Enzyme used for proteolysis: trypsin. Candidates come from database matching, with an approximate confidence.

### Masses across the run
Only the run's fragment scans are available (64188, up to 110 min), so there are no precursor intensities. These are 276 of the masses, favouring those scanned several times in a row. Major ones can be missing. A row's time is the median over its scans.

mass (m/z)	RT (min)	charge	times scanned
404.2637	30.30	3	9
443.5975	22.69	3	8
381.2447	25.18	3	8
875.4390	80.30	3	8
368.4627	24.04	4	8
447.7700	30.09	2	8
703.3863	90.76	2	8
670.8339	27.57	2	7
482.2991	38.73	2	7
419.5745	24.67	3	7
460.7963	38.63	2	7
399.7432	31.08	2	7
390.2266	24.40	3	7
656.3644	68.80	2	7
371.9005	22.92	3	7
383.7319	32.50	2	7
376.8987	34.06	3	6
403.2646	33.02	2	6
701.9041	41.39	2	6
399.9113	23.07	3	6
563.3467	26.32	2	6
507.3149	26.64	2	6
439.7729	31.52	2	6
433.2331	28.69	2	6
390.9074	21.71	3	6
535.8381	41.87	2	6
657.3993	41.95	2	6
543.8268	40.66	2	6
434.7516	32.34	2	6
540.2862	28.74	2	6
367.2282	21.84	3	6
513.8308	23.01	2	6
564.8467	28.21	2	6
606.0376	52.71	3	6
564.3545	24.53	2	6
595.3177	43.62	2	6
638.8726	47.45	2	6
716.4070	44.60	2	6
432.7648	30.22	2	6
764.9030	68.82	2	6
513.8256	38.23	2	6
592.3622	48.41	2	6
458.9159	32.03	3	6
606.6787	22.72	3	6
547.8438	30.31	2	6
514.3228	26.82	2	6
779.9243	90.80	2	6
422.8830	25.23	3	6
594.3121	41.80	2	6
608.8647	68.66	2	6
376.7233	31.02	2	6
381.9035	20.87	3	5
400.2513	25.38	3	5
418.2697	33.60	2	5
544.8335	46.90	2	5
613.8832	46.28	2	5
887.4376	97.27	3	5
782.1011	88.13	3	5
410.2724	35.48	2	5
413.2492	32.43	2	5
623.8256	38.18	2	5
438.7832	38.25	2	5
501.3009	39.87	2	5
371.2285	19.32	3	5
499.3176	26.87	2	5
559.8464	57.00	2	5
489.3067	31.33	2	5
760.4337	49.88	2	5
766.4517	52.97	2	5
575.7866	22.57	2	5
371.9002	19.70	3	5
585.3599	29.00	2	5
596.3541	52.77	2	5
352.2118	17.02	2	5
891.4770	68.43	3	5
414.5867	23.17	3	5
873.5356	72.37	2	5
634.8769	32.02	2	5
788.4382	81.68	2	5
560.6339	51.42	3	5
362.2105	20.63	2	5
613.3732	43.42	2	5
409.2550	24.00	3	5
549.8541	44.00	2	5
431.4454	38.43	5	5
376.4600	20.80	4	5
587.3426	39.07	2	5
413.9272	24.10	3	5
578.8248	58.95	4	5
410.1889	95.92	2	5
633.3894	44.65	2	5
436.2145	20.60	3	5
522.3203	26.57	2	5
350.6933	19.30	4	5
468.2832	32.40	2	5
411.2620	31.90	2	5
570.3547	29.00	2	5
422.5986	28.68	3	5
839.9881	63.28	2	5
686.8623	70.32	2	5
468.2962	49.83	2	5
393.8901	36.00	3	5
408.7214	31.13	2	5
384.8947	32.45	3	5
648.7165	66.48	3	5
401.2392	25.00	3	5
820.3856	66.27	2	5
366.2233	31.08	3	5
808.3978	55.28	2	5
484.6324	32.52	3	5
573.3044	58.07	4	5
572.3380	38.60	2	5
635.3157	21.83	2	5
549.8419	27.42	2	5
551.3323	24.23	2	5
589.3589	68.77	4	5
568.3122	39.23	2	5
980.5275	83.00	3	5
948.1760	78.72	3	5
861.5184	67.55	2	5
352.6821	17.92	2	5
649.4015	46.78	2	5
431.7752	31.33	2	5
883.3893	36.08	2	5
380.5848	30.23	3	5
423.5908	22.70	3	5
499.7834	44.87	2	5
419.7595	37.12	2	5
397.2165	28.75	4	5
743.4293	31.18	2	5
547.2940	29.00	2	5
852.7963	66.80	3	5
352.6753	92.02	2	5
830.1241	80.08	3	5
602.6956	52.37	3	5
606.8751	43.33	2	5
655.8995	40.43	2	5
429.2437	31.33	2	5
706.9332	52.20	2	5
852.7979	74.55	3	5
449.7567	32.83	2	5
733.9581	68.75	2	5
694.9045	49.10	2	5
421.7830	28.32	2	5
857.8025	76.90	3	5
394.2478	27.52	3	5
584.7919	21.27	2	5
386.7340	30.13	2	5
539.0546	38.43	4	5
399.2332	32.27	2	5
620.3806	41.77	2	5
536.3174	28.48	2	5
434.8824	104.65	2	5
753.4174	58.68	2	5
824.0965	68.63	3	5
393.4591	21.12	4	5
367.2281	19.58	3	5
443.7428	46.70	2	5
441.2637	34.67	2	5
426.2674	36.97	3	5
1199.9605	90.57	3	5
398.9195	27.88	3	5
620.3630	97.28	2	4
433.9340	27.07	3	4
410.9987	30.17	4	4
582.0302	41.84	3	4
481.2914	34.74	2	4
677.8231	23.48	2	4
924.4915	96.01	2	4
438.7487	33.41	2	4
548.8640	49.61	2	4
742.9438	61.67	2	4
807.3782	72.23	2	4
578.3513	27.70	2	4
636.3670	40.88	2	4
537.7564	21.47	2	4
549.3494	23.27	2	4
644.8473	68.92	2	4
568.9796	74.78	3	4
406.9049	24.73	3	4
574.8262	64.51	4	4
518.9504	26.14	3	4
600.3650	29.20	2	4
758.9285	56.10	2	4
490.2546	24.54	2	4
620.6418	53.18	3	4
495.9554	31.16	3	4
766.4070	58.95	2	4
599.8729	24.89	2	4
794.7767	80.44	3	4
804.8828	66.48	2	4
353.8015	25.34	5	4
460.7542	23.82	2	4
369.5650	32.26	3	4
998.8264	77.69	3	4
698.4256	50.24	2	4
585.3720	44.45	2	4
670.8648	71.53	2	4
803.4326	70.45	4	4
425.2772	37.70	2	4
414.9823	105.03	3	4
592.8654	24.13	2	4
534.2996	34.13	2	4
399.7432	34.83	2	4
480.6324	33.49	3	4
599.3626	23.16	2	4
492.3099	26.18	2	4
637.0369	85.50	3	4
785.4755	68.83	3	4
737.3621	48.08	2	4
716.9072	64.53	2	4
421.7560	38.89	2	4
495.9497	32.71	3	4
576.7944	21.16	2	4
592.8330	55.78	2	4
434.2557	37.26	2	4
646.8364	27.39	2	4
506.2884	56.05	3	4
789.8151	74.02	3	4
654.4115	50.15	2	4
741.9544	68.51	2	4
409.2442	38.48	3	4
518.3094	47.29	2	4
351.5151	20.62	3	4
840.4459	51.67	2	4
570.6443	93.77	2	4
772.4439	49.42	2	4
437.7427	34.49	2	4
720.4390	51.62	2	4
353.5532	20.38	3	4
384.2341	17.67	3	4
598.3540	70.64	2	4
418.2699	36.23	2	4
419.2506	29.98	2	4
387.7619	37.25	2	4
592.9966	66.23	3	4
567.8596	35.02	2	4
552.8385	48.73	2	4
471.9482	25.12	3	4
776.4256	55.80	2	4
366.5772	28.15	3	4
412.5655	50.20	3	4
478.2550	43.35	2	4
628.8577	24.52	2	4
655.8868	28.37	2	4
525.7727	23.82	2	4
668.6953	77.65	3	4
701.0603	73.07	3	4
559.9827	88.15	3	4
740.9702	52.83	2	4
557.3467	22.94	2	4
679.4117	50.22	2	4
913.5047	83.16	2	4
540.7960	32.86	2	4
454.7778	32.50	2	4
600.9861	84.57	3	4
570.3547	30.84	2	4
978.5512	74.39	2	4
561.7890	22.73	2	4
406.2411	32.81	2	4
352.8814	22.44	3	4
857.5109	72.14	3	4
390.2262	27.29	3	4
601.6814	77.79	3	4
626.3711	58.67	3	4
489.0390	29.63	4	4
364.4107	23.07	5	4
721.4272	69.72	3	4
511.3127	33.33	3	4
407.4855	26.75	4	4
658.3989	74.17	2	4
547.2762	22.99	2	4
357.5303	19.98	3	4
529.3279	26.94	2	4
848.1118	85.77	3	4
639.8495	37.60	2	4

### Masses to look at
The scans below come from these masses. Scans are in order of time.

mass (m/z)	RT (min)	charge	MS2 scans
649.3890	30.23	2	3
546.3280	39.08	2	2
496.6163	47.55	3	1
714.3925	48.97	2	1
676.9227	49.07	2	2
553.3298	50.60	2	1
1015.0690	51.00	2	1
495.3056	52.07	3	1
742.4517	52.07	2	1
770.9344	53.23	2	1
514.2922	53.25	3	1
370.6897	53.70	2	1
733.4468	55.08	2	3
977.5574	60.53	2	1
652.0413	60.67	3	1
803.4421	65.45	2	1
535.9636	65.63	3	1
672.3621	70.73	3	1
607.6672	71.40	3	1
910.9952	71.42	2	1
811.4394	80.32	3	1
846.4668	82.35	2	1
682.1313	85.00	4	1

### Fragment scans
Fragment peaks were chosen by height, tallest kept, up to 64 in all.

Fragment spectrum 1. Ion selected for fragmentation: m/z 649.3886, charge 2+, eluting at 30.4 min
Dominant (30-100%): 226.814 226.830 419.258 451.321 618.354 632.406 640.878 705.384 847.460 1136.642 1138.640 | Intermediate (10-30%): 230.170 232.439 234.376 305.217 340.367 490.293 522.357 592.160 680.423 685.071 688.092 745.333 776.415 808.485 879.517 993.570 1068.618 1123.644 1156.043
What it could be:
1. (tmtpro)-NAQSAAK(tmtpro) 99%
Peak assignments:
cleaved tag: 305.217
b1: 419.258
y1: 451.321
b2: 490.293
y2: 522.357
b3: 618.354
p-NH3 2+: 640.878
y4: 680.423
b4: 705.384
b5: 776.415
y5: 808.485
b6: 847.460
y6: 879.517

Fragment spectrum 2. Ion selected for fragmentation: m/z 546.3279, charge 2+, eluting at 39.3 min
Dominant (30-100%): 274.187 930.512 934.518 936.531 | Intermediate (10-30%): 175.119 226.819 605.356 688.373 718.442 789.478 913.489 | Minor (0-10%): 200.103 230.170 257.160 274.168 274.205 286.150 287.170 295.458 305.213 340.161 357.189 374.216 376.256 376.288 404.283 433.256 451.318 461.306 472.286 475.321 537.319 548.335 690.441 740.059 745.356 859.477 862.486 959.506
What it could be:
1. (tmtpro)-VGSGLAQR 99%
Peak assignments:
y1: 175.119
y2-NH3: 286.150
cleaved tag: 305.213
y3-NH3: 357.189
y3: 374.216
a1: 376.288
b1: 404.283
b2: 461.306
p-H2O 2+: 537.319
b3: 548.335
b4: 605.356
y7: 688.373
a5: 690.441
b5: 718.442
b6: 789.478

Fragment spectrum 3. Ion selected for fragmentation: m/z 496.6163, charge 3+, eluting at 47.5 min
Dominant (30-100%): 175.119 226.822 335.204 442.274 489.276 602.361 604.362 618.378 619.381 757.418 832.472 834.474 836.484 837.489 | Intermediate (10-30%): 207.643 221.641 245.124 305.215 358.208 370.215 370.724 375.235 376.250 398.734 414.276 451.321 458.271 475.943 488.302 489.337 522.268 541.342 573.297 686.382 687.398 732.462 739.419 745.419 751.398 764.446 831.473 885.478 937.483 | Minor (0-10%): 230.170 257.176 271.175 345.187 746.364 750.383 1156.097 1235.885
What it could be: unassigned

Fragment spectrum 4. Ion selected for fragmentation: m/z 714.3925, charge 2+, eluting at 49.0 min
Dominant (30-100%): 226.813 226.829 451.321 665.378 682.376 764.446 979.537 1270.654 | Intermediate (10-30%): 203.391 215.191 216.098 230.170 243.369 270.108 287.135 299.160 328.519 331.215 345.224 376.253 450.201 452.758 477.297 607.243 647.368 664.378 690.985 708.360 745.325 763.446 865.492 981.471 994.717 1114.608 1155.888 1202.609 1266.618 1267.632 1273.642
What it could be: unknown

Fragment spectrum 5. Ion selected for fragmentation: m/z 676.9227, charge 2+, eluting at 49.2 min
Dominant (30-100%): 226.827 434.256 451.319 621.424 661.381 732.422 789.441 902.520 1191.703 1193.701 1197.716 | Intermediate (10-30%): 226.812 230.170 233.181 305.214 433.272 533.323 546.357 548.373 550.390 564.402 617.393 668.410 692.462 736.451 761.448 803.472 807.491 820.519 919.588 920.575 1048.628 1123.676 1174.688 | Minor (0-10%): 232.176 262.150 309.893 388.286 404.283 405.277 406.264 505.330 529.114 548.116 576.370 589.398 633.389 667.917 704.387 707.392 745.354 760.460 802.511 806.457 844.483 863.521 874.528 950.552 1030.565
What it could be:
1. (tmtpro)-QLAN(deam)AVK(tmtpro) 95%
Peak assignments:
cleaved tag: 305.214
a1: 405.277
b1: 433.272
y1: 451.319
b2: 546.357
y2: 550.390
a3: 589.398
b3: 617.393
y3: 621.424
p-H2O 2+: 667.917
p-NH3 2+: 668.410
b4: 732.422
y4: 736.451
y5: 807.491
a6: 874.528
b6: 902.520
y6: 920.575

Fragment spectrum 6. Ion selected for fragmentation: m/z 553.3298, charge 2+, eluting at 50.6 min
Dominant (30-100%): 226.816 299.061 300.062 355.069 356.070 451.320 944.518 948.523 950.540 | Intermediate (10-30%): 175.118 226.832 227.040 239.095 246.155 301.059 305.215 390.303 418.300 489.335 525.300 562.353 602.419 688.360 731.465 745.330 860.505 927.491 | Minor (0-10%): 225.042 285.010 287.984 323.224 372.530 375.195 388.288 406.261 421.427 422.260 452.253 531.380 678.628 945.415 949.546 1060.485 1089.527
What it could be:
1. (tmtpro)-IAELEAR 65%
Peak assignments:
y1: 175.118
y2: 246.155
cleaved tag: 305.215
y3: 375.195
a1: 390.303
b1: 418.300
b2: 489.335
y6: 688.360
b4: 731.465
b5: 860.505

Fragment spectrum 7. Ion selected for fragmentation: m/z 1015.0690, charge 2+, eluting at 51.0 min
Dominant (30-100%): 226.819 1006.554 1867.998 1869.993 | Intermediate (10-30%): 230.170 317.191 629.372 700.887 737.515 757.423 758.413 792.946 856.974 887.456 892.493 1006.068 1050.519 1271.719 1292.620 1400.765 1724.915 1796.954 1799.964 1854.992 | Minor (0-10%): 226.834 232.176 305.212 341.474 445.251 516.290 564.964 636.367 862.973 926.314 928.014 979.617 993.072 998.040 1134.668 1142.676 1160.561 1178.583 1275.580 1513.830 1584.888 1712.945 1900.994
What it could be:
1. (tmtpro)-K(tmtpro)NQYEEIAQAAR 99%
Peak assignments:
cleaved tag: 305.212
y3: 317.191
y4: 445.251
y5: 516.290
y6: 629.372
b6 2+: 700.887
b1: 737.515
b7 2+: 757.423
y7: 758.413
b8 2+: 792.946
b9 2+: 856.974
y8: 887.456
b10 2+: 892.493
b11 2+: 928.014
b3: 979.617
p-H2O 2+: 1006.068
p-NH3 2+: 1006.554
y9: 1050.519
b4: 1142.676
y10-H2O: 1160.561
y10: 1178.583
b5: 1271.719
y11: 1292.620
b6: 1400.765
b8: 1584.888
b9: 1712.945

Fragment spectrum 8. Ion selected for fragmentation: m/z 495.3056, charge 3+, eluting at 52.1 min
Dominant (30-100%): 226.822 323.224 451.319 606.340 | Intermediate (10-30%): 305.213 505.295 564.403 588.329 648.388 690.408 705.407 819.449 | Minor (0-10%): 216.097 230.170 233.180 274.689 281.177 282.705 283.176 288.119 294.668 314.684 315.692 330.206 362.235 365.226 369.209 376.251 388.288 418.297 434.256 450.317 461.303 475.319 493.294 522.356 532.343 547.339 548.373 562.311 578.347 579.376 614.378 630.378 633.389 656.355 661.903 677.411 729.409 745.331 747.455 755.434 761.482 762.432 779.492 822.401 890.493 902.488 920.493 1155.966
What it could be:
1. (tmtpro)-AETVGGTLK(tmtpro) 95%
Peak assignments:
int(GGT): 216.097
y2 2+: 282.705
cleaved tag: 305.213
b1: 376.251
y1: 451.319
b2: 505.295
y2: 564.403
a3: 578.347
b3-H2O: 588.329
b3: 606.340
a4: 677.411
b4: 705.407
y5-H2O: 761.482
b5: 762.432
y5: 779.492
b6: 819.449
b7-H2O: 902.488
b7: 920.493

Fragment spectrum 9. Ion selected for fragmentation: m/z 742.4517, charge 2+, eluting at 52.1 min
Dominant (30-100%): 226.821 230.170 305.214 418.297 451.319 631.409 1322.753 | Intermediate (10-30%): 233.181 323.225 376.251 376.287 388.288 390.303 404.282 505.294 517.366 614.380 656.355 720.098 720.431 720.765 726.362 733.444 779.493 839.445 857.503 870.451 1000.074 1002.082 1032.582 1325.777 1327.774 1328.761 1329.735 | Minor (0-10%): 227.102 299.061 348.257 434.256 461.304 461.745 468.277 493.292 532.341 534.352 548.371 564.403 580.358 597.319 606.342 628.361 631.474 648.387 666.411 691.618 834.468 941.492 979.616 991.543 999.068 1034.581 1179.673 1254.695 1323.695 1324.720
Same neutral mass as scan 8, in a different charge state and at about the same time. Shared peaks include that scan's b1, b2, b3, y1, y2 and y5.
What it could be:
1. (tmtpro)-AETVGGTLK(tmtpro) 80%
Peak assignments:
cleaved tag: 305.214
a1: 348.257
b1: 376.251
y1: 451.319
b2: 505.294
y2: 564.403
b3: 606.342
p-H2O 2+: 733.444
y5: 779.493
y7: 979.616

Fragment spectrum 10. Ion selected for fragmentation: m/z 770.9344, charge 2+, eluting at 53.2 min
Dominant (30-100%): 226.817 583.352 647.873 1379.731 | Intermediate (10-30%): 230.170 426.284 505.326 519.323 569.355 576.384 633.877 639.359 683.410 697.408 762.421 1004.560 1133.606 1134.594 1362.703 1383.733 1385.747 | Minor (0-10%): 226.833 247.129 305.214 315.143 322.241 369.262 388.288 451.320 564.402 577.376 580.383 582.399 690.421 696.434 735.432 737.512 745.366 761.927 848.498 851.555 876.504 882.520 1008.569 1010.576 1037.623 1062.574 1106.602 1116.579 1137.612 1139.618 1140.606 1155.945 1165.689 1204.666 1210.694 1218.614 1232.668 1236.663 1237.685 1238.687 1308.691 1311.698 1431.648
What it could be:
1. (tmtpro)-K(tmtpro)NWQEVE 90%
Peak assignments:
y2: 247.129
cleaved tag: 305.214
b4 2+: 583.352
b5-NH3 2+: 639.359
b5 2+: 647.873
b6 2+: 697.408
b1: 737.512
p-H2O 2+: 761.927
p-NH3 2+: 762.421
b2: 851.555
b3: 1037.623
b4: 1165.689

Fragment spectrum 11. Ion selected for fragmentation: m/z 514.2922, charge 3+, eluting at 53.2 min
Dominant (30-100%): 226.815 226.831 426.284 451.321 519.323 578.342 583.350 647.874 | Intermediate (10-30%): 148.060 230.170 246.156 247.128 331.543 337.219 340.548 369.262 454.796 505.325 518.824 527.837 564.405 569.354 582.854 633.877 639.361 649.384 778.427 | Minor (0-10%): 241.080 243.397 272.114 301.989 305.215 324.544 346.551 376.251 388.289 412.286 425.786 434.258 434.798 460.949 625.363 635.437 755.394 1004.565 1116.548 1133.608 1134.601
The same neutral mass as scan 10, in a different charge state and at about the same time. Shared peaks include scan 10's b4 2+, b5 2+ and y2.
What it could be:
1. (tmtpro)-K(tmtpro)NWQEVE 98%
Peak assignments:
y1: 148.060
y2: 247.128
cleaved tag: 305.215
b1 2+: 369.262
b2 2+: 426.284
b3 2+: 519.323
b4 2+: 583.350
b5-NH3 2+: 639.361
b5 2+: 647.874

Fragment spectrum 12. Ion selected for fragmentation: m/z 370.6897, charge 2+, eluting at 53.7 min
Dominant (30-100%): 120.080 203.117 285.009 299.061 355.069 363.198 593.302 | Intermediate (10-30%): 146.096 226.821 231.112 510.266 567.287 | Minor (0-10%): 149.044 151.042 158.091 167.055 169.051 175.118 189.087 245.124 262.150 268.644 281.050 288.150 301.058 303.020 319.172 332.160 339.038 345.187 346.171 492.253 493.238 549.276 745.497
What it could be: unidentified

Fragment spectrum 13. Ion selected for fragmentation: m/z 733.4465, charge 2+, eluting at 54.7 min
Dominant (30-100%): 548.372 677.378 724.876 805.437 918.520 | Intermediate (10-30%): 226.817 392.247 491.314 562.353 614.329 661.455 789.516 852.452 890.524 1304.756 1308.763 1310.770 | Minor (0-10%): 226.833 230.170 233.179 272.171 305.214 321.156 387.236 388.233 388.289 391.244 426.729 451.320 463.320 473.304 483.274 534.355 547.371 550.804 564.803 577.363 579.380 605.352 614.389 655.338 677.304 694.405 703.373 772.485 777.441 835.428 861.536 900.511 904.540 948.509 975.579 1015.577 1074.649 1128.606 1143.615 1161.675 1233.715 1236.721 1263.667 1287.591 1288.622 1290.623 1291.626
What it could be:
1. (tmtpro)-SVADQLPK(tmtpro) 99%
Peak assignments:
cleaved tag: 305.214
b1: 392.247
y1: 451.320
a2: 463.320
b2-H2O: 473.304
b2: 491.314
a3: 534.355
y2: 548.372
b3: 562.353
y3: 661.455
b4: 677.378
y4-NH3: 772.485
a5: 777.441
y4: 789.516
b5: 805.437
a6: 890.524
b6-H2O: 900.511
y5: 904.540
b6: 918.520
y6: 975.579
b7: 1015.577
y7: 1074.649

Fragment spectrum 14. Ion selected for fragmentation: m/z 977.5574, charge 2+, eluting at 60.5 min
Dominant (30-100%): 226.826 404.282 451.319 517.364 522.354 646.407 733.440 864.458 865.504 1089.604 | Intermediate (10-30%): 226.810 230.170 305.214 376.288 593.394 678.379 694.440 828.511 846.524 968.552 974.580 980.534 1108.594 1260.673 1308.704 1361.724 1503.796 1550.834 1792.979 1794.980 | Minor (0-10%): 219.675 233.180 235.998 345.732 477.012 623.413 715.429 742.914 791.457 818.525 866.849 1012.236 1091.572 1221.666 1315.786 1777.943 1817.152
What it could be:
1. (tmtpro)-VIESIQDGNTAAK(tmtpro) 99%
Peak assignments:
cleaved tag: 305.214
a1: 376.288
b1: 404.282
y1: 451.319
b2: 517.364
y2: 522.354
y3: 593.394
b3: 646.407
y4: 694.440
b4-H2O: 715.429
b4: 733.440
y5-NH3: 791.457
a5: 818.525
b5-H2O: 828.511
b5: 846.524
y6: 865.504
p-H2O 2+: 968.552
b6: 974.580
y7: 980.534
b7: 1089.604
y8-NH3: 1091.572
y8: 1108.594
y9: 1221.666
b9: 1260.673
y10: 1308.704
b10: 1361.724
b12: 1503.796
y12: 1550.834

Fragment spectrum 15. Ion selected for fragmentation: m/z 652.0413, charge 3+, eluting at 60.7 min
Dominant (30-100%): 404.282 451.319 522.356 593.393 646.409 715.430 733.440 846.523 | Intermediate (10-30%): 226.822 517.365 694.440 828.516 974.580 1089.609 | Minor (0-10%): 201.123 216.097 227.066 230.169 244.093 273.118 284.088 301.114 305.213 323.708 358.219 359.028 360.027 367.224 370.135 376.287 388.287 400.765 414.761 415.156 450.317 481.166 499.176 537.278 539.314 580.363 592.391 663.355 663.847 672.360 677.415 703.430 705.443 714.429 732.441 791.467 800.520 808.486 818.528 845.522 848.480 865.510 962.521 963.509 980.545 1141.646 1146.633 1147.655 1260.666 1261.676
Same neutral mass as scan 14, in a different charge state and at about the same time. The peaks in common include that scan's b6, b7, b9, y1, y2, y3, y4 and y6.
What it could be:
1. (tmtpro)-VIESIQDGNTAAK(tmtpro) 99%
Peak assignments:
int(SI): 201.123
int(NT): 216.097
int(QD): 244.093
int(GNT): 273.118
int(QDG): 301.114
cleaved tag: 305.213
a1: 376.287
b1: 404.282
int(QDGN): 415.156
y1: 451.319
b2: 517.365
y2: 522.356
y3: 593.393
b3: 646.409
y4-NH3: 677.415
y4: 694.440
a4: 705.443
b4-H2O: 715.430
b4: 733.440
y5: 808.486
a5: 818.528
b5-H2O: 828.516
b5: 846.523
y6-NH3: 848.480
y6: 865.510
y7-H2O: 962.521
y7-NH3: 963.509
b6: 974.580
b7: 1089.609
b8: 1146.633
b9: 1260.666
b9 13C: 1261.676

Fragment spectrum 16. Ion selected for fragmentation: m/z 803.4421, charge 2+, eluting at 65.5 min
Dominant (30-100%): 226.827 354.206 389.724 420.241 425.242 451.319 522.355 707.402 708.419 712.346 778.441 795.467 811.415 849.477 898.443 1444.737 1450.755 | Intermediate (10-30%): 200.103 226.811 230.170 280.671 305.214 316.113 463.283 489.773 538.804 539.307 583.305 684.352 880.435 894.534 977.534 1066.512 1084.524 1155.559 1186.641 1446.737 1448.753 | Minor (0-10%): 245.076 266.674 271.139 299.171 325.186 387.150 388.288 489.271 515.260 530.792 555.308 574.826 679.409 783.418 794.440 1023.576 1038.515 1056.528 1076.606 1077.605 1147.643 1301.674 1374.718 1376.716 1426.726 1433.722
What it could be:
1. (tmtpro)-DYEVSWAK(tmtpro) 99%
Peak assignments:
cleaved tag: 305.214
y4-NH3 2+: 389.724
b1: 420.241
y1: 451.319
y2: 522.355
a2: 555.308
b2: 583.305
a3: 684.352
b3: 712.346
y4-NH3: 778.441
a4: 783.418
p-H2O 2+: 794.440
y4: 795.467
b4: 811.415
b5-H2O: 880.435
y5: 894.534
b5: 898.443
y6: 1023.576
a6: 1056.528
b6-H2O: 1066.512
b6: 1084.524
b7: 1155.559
y7: 1186.641

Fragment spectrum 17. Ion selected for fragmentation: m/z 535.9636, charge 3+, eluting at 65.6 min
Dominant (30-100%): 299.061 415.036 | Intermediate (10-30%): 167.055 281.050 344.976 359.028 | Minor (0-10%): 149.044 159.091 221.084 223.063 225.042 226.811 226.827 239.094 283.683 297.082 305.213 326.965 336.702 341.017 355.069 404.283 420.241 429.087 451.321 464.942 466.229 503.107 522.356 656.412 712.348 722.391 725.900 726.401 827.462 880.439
The same neutral mass as scan 16, in a different charge state and at about the same time. Shared peaks include that scan's b1, b3, y1 and y2.
What it could be:
1. (tmtpro)-DYEVSWAK(tmtpro) 90%
Peak assignments:
immonium W: 159.091
cleaved tag: 305.213
b1: 420.241
y1: 451.321
y2: 522.356
b3: 712.348
b5-H2O: 880.439

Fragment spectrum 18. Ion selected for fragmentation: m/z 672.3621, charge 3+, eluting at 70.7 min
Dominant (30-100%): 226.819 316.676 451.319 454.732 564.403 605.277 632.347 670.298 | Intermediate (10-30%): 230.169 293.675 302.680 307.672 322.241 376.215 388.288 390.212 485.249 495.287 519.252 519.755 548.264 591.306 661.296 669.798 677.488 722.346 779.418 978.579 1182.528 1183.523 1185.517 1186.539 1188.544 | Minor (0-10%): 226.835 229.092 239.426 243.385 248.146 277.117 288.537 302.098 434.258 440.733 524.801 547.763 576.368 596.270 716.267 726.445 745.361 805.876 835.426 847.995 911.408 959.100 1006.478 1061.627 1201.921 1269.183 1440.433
What it could be:
1. (tmtpro)-W(kyn)HFEEGDEILK(tmtpro) 90%
Peak assignments:
int(FE): 277.117
int(EGD): 302.098
b2-H2O 2+: 307.672
b2 2+: 316.676
b3 2+: 390.212
y1: 451.319
b4 2+: 454.732
b1: 495.287
b5 2+: 519.252
b6 2+: 547.763
y2: 564.403
b7-H2O 2+: 596.270
b7 2+: 605.277
b2: 632.347
b8 2+: 669.798
b8 2+ 13C: 670.298
y3: 677.488
b3: 779.418
y6: 978.579

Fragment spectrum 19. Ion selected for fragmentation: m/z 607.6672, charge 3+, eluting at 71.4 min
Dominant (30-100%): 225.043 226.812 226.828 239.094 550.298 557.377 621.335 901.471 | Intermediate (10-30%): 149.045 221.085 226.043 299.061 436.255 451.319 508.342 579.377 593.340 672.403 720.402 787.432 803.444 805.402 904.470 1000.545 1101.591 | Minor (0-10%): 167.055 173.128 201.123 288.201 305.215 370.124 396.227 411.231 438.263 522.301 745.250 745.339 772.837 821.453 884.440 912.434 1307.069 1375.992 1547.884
What it could be:
1. (tmtpro)-MNAVTVNDDGLVLR 99%
Peak assignments:
int(VT-CO): 173.128
int(VT): 201.123
y2: 288.201
cleaved tag: 305.215
b1: 436.255
a2: 522.301
b2: 550.298
y5: 557.377
a3: 593.340
b3: 621.335
y6: 672.403
b4: 720.402
y7: 787.432
b5-H2O: 803.444
b5: 821.453
y8-NH3: 884.440
y8: 901.471
y9: 1000.545
y10: 1101.591

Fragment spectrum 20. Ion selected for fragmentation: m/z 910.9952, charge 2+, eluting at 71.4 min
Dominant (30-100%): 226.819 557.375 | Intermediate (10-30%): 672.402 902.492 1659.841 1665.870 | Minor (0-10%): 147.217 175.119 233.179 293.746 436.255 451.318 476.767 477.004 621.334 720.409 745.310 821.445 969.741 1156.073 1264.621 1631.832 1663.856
The same neutral mass as scan 19, in a different charge state and at about the same time. Recurring here: that scan's b1, b3, b4, b5, y5 and y6.
What it could be:
1. (tmtpro)-MNAVTVNDDGLVLR 99%
Peak assignments:
y1: 175.119
b1: 436.255
y5: 557.375
b3: 621.334
y6: 672.402
b4: 720.409
b5: 821.445
p-NH3 2+: 902.492
b9: 1264.621

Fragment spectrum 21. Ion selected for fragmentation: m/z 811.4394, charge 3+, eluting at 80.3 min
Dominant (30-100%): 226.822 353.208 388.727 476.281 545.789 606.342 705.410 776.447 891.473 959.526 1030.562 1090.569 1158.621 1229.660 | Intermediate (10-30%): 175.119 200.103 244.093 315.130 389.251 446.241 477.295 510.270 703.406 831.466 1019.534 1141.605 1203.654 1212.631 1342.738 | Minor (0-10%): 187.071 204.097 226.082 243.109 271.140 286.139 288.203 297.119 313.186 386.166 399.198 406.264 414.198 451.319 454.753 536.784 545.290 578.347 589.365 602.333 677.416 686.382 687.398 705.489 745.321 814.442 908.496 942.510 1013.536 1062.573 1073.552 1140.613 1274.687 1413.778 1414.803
What it could be:
1. (tmtpro)-TAEVADQAIAQAQQNISTLR 99%
Peak assignments:
y1: 175.119
int(AD): 187.071
int(QA): 200.103
int(QN): 243.109
int(DQ): 244.093
int(AQA): 271.140
int(VAD): 286.139
y2: 288.203
int(QAI): 313.186
int(ADQ): 315.130
int(ADQA): 386.166
y3: 389.251
int(AQAQ): 399.198
b1: 406.264
int(VADQ): 414.198
y4: 476.281
b2: 477.295
a3: 578.347
y5: 589.365
b3: 606.342
a4: 677.416
y6-NH3: 686.382
b4-H2O: 687.398
y6: 703.406
b4: 705.410
b5: 776.447
y7-NH3: 814.442
y7: 831.466
b6: 891.473
y8: 959.526
y9-NH3: 1013.536
b7: 1019.534
y9: 1030.562
a8: 1062.573
b8-NH3: 1073.552
b8: 1090.569
y10-H2O: 1140.613
y10-NH3: 1141.605
y10: 1158.621
b9: 1203.654
y11-NH3: 1212.631
y11: 1229.660
b10: 1274.687
y12: 1342.738
y13: 1413.778

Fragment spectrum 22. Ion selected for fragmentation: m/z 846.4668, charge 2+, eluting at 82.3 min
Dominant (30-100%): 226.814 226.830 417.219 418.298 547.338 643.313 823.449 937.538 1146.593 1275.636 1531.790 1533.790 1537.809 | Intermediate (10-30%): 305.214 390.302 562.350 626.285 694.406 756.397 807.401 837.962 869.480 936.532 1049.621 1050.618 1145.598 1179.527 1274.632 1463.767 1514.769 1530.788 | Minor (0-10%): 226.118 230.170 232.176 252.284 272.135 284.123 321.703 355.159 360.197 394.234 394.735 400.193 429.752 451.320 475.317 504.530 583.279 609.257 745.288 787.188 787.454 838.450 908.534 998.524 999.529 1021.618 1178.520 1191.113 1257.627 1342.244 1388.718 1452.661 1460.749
What it could be:
1. (tmtpro)-IEFELLPEGANR 99%
Peak assignments:
y2-NH3: 272.135
int(PEG): 284.123
cleaved tag: 305.214
int(PEGA): 355.159
y3: 360.197
a1: 390.302
y4-NH3: 400.193
y4: 417.219
b1: 418.298
b2: 547.338
y6-NH3: 626.285
y6: 643.313
b3: 694.406
y7: 756.397
b4: 823.449
y8: 869.480
a5: 908.534
b5: 936.532
y9: 998.524
a6: 1021.618
b6: 1049.621
y10: 1145.598
y11: 1274.632

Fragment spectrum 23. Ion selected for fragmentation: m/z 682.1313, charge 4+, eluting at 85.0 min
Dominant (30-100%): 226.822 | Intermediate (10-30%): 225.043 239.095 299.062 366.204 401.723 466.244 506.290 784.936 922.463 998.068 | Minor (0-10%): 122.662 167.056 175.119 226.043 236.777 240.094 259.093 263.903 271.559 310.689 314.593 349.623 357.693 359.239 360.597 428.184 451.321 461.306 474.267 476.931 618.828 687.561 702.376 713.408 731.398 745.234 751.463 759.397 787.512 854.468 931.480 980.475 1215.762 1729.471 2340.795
What it could be:
1. (tmtpro)-SNPQAELIK(tmtpro)DVYGIDDALR 99%
Peak assignments:
y1: 175.119
y3: 359.239
y4: 474.267
b2: 506.290
y6: 702.376
b4: 731.398
y7: 759.397
y11 2+: 784.936
y8: 922.463
b6: 931.480
y15 2+: 998.068

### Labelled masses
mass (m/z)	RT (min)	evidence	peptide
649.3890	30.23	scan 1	(tmtpro)-NAQSAAK(tmtpro)
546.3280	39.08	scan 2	(tmtpro)-VGSGLAQR
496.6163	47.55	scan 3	unknown
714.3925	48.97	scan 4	unknown
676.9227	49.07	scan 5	(tmtpro)-QLAN(deam)AVK(tmtpro)
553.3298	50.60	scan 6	(tmtpro)-IAELEAR (uncertain)
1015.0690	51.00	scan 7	(tmtpro)-K(tmtpro)NQYEEIAQAAR
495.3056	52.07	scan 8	(tmtpro)-AETVGGTLK(tmtpro)
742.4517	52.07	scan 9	(tmtpro)-AETVGGTLK(tmtpro) (uncertain)
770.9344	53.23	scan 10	(tmtpro)-K(tmtpro)NWQEVE
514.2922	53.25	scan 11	(tmtpro)-K(tmtpro)NWQEVE
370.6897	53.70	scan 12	unknown
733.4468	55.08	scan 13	(tmtpro)-SVADQLPK(tmtpro)
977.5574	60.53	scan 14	(tmtpro)-VIESIQDGNTAAK(tmtpro)
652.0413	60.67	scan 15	(tmtpro)-VIESIQDGNTAAK(tmtpro)
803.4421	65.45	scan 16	(tmtpro)-DYEVSWAK(tmtpro)
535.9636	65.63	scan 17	(tmtpro)-DYEVSWAK(tmtpro)
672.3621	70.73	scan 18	(tmtpro)-W(kyn)HFEEGDEILK(tmtpro)
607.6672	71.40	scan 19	(tmtpro)-MNAVTVNDDGLVLR
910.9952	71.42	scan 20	(tmtpro)-MNAVTVNDDGLVLR
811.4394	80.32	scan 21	(tmtpro)-TAEVADQAIAQAQQNISTLR
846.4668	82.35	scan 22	(tmtpro)-IEFELLPEGANR
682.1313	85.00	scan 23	(tmtpro)-SNPQAELIK(tmtpro)DVYGIDDALR